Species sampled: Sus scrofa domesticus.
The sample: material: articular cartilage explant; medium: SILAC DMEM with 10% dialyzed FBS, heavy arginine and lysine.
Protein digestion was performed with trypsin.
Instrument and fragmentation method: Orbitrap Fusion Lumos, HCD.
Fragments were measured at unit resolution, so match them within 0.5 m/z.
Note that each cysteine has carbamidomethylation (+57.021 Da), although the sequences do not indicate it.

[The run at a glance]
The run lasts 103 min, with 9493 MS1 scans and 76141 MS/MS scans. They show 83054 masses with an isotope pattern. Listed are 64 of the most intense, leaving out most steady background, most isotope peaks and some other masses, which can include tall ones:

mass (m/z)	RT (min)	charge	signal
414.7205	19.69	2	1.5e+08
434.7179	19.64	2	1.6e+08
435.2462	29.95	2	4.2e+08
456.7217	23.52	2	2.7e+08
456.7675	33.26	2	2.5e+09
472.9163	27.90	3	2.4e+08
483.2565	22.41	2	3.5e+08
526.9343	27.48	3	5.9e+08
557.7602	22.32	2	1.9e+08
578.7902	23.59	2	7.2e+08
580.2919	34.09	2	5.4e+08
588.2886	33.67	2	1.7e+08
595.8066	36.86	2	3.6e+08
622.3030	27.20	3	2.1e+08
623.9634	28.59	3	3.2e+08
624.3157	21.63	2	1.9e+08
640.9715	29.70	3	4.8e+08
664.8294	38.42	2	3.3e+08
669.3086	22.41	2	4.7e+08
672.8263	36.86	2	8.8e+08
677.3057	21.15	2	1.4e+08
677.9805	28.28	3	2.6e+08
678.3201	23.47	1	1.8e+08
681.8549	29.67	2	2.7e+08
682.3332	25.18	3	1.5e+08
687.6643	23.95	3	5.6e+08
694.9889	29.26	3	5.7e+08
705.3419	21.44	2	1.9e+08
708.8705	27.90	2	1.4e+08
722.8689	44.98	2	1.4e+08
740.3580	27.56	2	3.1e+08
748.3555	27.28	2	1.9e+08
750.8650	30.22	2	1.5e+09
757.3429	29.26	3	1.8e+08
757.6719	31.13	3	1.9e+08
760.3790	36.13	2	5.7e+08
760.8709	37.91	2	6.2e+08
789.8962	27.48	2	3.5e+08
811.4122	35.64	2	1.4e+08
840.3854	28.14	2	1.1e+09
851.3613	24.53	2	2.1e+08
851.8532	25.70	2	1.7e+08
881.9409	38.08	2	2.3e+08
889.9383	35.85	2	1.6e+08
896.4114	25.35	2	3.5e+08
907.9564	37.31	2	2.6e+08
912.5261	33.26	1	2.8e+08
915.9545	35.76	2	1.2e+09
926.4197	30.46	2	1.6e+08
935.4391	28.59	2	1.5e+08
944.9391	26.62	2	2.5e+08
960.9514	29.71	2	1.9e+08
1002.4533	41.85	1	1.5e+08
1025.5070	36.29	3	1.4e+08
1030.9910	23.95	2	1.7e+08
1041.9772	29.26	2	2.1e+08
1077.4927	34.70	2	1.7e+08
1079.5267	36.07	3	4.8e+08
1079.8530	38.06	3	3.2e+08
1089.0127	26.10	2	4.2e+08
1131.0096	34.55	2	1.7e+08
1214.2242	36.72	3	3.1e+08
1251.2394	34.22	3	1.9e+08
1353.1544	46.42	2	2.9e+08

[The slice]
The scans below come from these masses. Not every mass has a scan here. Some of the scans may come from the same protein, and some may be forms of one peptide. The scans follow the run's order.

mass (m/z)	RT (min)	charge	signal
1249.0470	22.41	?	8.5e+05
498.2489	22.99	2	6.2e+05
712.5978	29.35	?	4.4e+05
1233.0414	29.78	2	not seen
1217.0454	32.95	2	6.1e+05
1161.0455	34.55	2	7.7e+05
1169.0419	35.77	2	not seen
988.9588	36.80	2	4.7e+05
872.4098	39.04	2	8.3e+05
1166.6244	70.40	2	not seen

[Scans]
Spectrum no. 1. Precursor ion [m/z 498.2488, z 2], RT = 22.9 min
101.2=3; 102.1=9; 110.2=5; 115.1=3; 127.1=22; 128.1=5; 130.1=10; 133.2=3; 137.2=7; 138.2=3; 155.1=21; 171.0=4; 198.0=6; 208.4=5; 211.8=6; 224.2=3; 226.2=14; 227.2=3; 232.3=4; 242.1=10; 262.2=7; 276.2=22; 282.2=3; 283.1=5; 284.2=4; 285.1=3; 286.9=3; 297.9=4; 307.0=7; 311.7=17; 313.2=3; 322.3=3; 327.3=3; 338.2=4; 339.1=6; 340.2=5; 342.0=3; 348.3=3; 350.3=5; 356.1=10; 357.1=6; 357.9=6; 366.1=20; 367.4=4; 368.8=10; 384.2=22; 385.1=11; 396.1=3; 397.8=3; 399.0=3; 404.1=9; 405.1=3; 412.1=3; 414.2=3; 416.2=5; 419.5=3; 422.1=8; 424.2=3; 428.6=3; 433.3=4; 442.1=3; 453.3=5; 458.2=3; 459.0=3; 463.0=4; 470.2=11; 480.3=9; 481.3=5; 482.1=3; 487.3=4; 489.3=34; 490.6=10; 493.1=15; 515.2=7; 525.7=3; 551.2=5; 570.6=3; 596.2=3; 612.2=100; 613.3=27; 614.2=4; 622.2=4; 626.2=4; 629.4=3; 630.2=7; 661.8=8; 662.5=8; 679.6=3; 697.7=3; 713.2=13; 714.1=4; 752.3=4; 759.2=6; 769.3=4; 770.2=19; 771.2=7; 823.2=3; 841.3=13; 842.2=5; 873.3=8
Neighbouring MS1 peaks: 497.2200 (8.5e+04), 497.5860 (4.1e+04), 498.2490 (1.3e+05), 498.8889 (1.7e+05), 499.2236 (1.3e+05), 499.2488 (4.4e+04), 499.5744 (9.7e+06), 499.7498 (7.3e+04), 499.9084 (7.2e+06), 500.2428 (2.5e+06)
Peaks accounted for: 612.2 y6+ | 489.3 prec-H2O++ | 613.3 y6+ iso1 | 384.2 b5+ | 127.1 a2+ | 155.1 b2+ | 366.1 b5-H2O+ | 770.2 y8+ | 226.2 b3+ | 713.2 y7+ | 841.3 y9+ | 470.2 y10++ | 356.1 a5+ | 771.2 y8+ iso1 | 515.2 y5+ | 198.0 a3+ | 283.1 b4+ | 842.2 y9+ iso1 | 714.1 y7+ iso1 | 458.2 y4+
Top hit: GPAGTPGPEGR (almost certain)

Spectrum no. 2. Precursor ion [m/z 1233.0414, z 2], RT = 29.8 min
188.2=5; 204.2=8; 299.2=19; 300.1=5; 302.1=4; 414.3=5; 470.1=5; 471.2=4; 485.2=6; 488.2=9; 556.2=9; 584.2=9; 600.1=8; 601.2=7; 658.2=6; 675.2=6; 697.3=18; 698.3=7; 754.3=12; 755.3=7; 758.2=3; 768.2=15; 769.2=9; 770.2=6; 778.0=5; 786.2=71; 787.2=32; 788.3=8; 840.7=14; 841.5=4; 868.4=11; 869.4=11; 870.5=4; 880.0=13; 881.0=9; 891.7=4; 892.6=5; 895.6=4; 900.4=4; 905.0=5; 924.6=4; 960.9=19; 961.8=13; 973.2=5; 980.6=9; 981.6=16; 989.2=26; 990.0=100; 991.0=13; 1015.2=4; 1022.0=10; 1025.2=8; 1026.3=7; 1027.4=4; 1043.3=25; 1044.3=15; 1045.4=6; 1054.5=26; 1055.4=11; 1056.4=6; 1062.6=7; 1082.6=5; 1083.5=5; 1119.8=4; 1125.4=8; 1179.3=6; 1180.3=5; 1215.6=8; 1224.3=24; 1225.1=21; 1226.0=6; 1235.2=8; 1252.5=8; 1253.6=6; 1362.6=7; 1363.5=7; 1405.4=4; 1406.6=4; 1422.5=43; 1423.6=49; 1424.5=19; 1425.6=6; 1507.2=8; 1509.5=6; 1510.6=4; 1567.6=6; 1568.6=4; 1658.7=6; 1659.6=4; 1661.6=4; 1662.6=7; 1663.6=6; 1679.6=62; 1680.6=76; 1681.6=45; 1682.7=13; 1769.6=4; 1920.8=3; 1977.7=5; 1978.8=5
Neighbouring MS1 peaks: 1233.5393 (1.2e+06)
Peaks accounted for: 1680.6 y18+ iso1 | 786.2 b8+ | 1679.6 y18+ | 1422.5 y15+ | 787.2 b8+ iso1 | 989.2 y21++ | 1054.5 y11+ | 1043.3 b11+ | 1224.3 prec-H2O++ | 299.2 y3-H2O+ | 697.3 y7+ | 1044.3 b11+ iso1 | 768.2 b8-H2O+ | 840.7 y18++ | 754.3 y8+ | 1055.4 y11+ iso1 | 868.4 y9+ | 980.6 y21-H2O++ or y10-NH3+ | 488.2 b5+ | 584.2 y6+ | 1025.2 b11-H2O+ | 204.2 y2+ | 1252.5 y13+ | 698.3 y7+ iso1 | 658.2 b7+ | 1509.5 y16+ | 1253.6 y13+ iso1 | 414.3 y4+ | 470.1 b5-H2O+ | 1082.6 y23++ | 302.1 b3+ | 1661.6 y18-H2O+ | 1510.6 y16+ iso1 | 758.2 a8+
Top hit: GEDGEP(ox)GQP(ox)GSP(ox)GPTGENGP(ox)P(ox)GPLGK (about even) / GEDGEP(ox)GQP(ox)GSP(ox)GPTGENGPP(ox)GP(ox)LGK (less likely)
The peaks do not settle the modification site.

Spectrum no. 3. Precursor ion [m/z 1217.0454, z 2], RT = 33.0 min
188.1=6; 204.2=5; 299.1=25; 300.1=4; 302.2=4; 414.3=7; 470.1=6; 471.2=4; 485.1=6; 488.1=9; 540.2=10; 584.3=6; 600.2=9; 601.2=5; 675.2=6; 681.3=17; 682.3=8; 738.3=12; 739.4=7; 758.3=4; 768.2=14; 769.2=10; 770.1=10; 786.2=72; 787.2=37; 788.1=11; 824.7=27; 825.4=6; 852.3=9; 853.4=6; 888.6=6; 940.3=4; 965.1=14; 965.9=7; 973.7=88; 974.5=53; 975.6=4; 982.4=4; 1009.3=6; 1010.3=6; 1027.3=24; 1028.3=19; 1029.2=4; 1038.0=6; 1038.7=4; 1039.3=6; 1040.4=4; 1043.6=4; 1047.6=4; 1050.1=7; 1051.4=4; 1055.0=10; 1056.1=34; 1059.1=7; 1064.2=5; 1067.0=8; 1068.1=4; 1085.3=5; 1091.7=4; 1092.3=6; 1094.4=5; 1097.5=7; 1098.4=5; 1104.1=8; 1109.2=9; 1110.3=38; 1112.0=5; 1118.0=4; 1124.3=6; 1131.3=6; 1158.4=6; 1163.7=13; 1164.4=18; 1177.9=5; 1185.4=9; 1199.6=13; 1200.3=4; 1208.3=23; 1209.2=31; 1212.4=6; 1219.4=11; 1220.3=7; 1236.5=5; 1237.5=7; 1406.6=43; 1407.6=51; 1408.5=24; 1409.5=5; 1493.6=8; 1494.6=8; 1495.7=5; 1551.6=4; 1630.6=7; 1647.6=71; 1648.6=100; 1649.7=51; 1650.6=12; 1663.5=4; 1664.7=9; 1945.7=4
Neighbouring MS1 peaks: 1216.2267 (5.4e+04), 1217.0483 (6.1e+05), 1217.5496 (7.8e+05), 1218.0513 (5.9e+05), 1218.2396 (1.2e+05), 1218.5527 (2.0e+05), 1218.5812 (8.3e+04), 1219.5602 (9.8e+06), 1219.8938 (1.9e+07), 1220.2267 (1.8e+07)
Peaks accounted for: 973.7 y21++ | 786.2 b8+ | 1647.6 y18+ | 1406.6 y15+ | 787.2 b8+ iso1 | 824.7 y18++ | 299.1 y3-H2O+ | 1027.3 b11+ | 1208.3 prec-H2O++ | 1028.3 b11+ iso1 | 681.3 y7+ | 768.2 b8-H2O+ | 738.3 y8+ | 1219.4 y13-NH3+ | 852.3 y9+ | 488.1 b5+ | 682.3 y7+ iso1 | 1493.6 y16+ | 1494.6 y16+ iso1 | 739.4 y8+ iso1 | 1220.3 y13-NH3+ iso1 | 1630.6 y18-NH3+ | 414.3 y4+ | 1009.3 b11-H2O+ | 584.3 y6+ | 888.6 y19++ | 1038.0 y22++ | 470.1 b5-H2O+ | 204.2 y2+ | 1236.5 y13+ | 758.3 a8+ | 471.2 y5+ | 940.3 b10+ | 1945.7 b21-NH3+
Top hit: GEDGEP(ox)GQPGSP(ox)GPTGENGPP(ox)GPLGK (more likely than not)

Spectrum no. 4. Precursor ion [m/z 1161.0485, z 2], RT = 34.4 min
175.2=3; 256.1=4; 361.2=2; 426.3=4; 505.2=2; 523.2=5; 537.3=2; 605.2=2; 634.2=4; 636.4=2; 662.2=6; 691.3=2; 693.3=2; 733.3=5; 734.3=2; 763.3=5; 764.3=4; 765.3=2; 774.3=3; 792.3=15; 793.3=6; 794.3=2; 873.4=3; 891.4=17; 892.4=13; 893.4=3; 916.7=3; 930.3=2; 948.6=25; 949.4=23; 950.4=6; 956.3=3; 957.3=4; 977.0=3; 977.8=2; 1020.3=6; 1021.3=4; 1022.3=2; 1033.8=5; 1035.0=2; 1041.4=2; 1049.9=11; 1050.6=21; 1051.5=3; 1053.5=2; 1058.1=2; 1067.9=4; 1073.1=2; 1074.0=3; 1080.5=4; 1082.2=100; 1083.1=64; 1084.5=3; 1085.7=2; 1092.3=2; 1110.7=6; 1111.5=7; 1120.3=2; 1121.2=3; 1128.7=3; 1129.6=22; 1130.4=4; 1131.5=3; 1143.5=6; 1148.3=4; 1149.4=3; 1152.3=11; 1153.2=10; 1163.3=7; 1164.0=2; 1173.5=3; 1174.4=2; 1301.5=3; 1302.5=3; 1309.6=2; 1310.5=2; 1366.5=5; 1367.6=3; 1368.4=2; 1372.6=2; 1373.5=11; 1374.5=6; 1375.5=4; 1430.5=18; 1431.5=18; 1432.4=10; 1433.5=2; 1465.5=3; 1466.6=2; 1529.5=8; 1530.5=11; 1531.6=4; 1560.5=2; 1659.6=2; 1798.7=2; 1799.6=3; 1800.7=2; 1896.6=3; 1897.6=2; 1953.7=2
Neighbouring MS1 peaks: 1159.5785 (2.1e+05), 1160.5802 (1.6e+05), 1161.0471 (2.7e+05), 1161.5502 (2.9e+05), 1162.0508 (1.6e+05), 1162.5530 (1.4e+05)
Peaks accounted for: 1082.2 y23++ | 948.6 b11+ or y20++ | 1431.5 y15+ iso1 | 1430.5 y15+ | 891.4 b10+ | 792.3 b9+ | 1373.5 y14+ | 1152.3 prec-H2O++ | 1529.5 y16+ | 1020.3 y10+ | 1374.5 y14+ iso1 | 793.3 b9+ iso1 | 662.2 y6+ | 763.3 y7+ | 523.2 b6+ | 1148.3 y12+ | 426.3 b5+ | 256.1 b3+ | 1021.3 y10+ iso1 | 774.3 b9-H2O+ | 1149.4 y12+ iso1 | 175.2 y1+ | 1173.5 b13+ | 977.0 y21++ | 1301.5 b15+ | 873.4 b10-H2O+ | 505.2 b6-H2O+ | 1372.6 b16+ | 361.2 y3+ | 605.2 y5+ | 1798.7 y19+ | 693.3 b8+ | 1659.6 b19+ | 930.3 b11-H2O+ | 1174.4 b13+ iso1
Top hit: TGPP(ox)GPP(ox)GVVGPQGAAGETGPM(ox)GER (about even) / TGPP(ox)GPP(ox)GVVGPQGAAGETGP(ox)MGER (less likely)
The peaks do not settle the modification site.

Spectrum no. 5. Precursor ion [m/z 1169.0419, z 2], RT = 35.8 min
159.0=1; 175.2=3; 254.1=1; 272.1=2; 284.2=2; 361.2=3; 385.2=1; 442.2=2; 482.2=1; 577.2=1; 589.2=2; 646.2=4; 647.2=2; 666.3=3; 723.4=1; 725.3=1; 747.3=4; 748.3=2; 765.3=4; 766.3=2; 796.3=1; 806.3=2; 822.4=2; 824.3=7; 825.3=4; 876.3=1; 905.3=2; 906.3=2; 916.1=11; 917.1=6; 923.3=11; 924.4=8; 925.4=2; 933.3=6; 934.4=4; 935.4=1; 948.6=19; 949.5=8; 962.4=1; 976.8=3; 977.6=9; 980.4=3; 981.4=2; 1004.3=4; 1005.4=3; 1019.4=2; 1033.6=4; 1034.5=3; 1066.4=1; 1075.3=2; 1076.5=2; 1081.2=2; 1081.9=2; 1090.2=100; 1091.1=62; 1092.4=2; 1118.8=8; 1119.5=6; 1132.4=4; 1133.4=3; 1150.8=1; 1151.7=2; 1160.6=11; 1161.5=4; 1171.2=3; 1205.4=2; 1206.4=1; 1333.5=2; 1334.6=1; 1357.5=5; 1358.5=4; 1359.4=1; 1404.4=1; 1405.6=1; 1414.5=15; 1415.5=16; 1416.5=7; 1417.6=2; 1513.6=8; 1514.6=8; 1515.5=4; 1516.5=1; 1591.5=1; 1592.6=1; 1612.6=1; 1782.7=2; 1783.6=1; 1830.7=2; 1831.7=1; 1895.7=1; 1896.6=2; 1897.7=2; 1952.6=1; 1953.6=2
Peaks accounted for: 1090.2 y23++ | 948.6 y20++ | 1415.5 y15+ iso1 | 1414.5 y15+ | 923.3 b10+ | 1513.6 y16+ | 1514.6 y16+ iso1 | 924.4 b10+ iso1 | 824.3 b9+ | 933.3 y9+ | 1357.5 y14+ | 747.3 y7+ | 1004.3 y10+ | 1358.5 y14+ iso1 | 825.3 b9+ iso1 | 646.2 y6+ | 1132.4 y12+ | 934.4 y9+ iso1 | 1033.6 y22++ | 1133.4 y12+ iso1 | 1005.4 y10+ iso1 | 175.2 y1+ | 980.4 b11+ | 361.2 y3+ | 976.8 y21++ | 905.3 b10-H2O+ | 589.2 y5+ | 748.3 y7+ iso1 | 981.4 b11+ iso1 | 1333.5 b15+ | 906.3 b10-H2O+ iso1 | 647.2 y6+ iso1 | 1205.4 b13+ | 1334.6 b15+ iso1 | 876.3 y8+ | 1206.4 b13+ iso1
Top hit: TGP(ox)P(ox)GP(ox)P(ox)GVVGPQGAAGETGPMGER (more likely than not)

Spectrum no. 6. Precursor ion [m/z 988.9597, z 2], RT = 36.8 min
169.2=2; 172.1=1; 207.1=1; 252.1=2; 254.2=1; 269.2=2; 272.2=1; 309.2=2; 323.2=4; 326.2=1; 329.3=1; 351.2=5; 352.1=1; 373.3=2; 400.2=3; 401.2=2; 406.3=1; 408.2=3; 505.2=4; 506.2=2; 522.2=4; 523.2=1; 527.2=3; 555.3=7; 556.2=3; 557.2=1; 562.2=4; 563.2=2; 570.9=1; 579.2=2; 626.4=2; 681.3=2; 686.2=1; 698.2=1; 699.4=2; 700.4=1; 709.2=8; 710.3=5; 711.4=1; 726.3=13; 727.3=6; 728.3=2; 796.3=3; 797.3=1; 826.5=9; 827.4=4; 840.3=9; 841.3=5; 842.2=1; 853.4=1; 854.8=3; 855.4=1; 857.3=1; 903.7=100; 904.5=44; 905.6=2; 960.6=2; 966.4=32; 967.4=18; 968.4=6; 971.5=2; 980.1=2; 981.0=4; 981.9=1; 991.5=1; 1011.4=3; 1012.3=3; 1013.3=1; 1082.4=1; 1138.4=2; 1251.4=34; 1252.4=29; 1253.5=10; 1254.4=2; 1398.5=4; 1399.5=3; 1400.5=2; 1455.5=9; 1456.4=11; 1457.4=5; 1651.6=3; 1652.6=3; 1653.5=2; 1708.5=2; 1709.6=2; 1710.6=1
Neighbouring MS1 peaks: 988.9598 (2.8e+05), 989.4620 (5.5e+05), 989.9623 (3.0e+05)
Peaks accounted for: 903.7 y19++ | 1251.4 y13+ | 966.4 y10+ | 1252.4 y13+ iso1 | 967.4 y10+ iso1 | 726.3 b8+ | 1455.5 y15+ | 826.5 y17++ | 709.2 b8-NH3+ | 727.3 b8+ iso1 | 710.3 b8-NH3+ iso1 | 522.2 b6+ | 505.2 b6-NH3+ | 562.2 b7-NH3+ | 1398.5 y14+ | 854.8 y18++ | 400.2 y4+ | 1011.4 b11+ | 1399.5 y14+ iso1 | 1652.6 y17+ iso1 | 1651.6 y17+ | 796.3 y8+ | 1012.3 b11+ iso1 | 699.4 y7+ | 309.2 b4-NH3+ | 626.4 y13++ | 980.1 prec-H2O++ | 1138.4 y12+ | 269.2 b3+ | 579.2 b7+ | 563.2 b7-NH3+ iso1 | 506.2 b6-NH3+ iso1 | 523.2 b6+ iso1 | 797.3 y8+ iso1 | 700.4 y7+ iso1
Top hit: GNPGPVGFP(ox)GDP(ox)GPP(ox)GEAGPR (more likely than not)

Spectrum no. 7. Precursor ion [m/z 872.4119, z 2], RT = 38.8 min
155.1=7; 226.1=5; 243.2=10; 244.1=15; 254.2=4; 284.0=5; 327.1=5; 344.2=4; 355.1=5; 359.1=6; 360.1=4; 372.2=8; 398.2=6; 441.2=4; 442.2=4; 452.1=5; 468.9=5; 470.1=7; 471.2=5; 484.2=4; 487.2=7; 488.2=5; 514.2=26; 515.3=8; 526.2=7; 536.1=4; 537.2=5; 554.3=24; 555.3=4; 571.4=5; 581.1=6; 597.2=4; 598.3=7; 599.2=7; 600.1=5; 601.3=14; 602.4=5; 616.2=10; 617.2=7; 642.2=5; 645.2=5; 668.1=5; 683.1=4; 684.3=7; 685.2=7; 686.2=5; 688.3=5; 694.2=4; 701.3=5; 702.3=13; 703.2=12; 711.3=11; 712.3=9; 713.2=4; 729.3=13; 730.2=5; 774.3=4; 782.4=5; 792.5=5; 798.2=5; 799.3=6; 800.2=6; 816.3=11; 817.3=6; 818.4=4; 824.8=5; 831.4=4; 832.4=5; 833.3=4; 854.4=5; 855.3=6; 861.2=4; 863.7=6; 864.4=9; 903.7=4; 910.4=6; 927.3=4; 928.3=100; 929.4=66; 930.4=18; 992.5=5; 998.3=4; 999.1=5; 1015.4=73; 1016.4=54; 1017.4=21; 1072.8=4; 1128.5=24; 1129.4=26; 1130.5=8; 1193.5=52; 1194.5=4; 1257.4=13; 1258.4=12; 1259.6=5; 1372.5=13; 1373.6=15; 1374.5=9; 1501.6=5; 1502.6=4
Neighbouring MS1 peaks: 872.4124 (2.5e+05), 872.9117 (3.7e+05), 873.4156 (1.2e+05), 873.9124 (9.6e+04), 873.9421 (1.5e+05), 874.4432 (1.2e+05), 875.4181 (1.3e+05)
Peaks accounted for: 928.3 y8+ | 1015.4 y9+ | 929.4 y8+ iso1 | 1016.4 y9+ iso1 | 514.2 y4+ | 1128.5 y10+ | 601.3 y5+ | 1257.4 y11+ | 1372.5 y12+ | 702.3 y6+ | 729.3 b7+ | 1258.4 y11+ iso1 | 711.3 b7-H2O+ | 816.3 b8+ | 243.2 b3+ | 616.2 b6+ | 515.3 y4+ iso1 | 372.2 b4+ | 470.1 b5-NH3+ | 487.2 b5+ | 684.3 y6-H2O+ | 155.1 y1+ | 910.4 y8-H2O+ | 817.3 b8+ iso1 | 602.4 y5+ iso1 | 730.2 b7+ iso1 | 355.1 b4-NH3+ | 701.3 a7+ | 798.2 b8-H2O+ | 1501.6 y13+ | 226.1 b3-NH3+ | 254.2 y2+ | 1502.6 y13+ iso1 | 344.2 a4+ | 831.4 y7+
Top hit: GANEDELSPETSPYVK(+8) (almost certain)

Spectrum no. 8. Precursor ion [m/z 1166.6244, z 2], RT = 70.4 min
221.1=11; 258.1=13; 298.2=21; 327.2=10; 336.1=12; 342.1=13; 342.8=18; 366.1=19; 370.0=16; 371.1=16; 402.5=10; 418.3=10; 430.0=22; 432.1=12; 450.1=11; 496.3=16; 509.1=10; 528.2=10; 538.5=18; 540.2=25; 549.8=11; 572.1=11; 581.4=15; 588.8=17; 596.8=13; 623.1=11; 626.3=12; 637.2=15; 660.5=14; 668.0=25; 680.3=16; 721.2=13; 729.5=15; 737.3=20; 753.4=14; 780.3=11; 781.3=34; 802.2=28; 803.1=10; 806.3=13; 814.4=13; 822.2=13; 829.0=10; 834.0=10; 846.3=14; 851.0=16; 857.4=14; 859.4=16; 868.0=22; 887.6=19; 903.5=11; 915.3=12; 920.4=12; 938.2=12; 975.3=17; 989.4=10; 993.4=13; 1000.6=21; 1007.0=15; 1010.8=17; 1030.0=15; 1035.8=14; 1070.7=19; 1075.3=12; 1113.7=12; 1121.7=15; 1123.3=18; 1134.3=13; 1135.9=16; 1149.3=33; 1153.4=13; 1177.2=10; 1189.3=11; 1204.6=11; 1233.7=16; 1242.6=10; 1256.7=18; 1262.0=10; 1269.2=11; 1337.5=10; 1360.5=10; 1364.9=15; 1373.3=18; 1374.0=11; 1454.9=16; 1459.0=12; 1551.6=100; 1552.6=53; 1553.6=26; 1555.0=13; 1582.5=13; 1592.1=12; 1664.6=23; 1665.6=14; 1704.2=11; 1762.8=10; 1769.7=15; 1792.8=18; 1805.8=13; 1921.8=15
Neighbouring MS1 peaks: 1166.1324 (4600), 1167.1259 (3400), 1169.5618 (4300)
Peaks accounted for: 1551.6 y15+ | 1552.6 y15+ iso1 | 781.3 b7+ | 540.2 b5+ | 1664.6 y16+ | 1792.8 y17+ | 1921.8 y18+ | 1665.6 y16+ iso1 | 822.2 y8+ | 432.1 y4-H2O+ | 450.1 y4+ | 1242.6 y12+ | 1337.5 y13-H2O+
Top hit: TPVLEQLPVLDASFSDLGAPPR(+10) (about even)

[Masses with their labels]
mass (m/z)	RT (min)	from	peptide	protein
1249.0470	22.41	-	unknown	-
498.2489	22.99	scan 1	GPAGTPGPEGR	COL11A2
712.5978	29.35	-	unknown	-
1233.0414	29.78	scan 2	GEDGEP(ox)GQP(ox)GSP(ox)GPTGENGP(ox)P(ox)GPLGK (uncertain)	COL11A2, if the peptide is right
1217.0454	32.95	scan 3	GEDGEP(ox)GQPGSP(ox)GPTGENGPP(ox)GPLGK (uncertain)	COL11A2, if the peptide is right
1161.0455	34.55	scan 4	TGPP(ox)GPP(ox)GVVGPQGAAGETGPM(ox)GER (site uncertain)	COL11A2
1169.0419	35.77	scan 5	TGP(ox)P(ox)GP(ox)P(ox)GVVGPQGAAGETGPMGER (uncertain)	COL11A2, if the peptide is right
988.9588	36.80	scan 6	GNPGPVGFP(ox)GDP(ox)GPP(ox)GEAGPR (uncertain)	COL11A2, if the peptide is right
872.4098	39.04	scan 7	GANEDELSPETSPYVK(+8)	COL11A2
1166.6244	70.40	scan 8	TPVLEQLPVLDASFSDLGAPPR(+10) (only a guess)	COL11A2, if the peptide is right

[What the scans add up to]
- Scans 1, 4 and 7: 3 peptides of Collagen alpha-2(XI) chain (COL11A2, A0A8D1LCT5). These scans cover residues 977-1001, 1380-1390 and 1728-1743 of its 1796 residues. Scans 2, 3, 5, 6 and 8 may belong here too.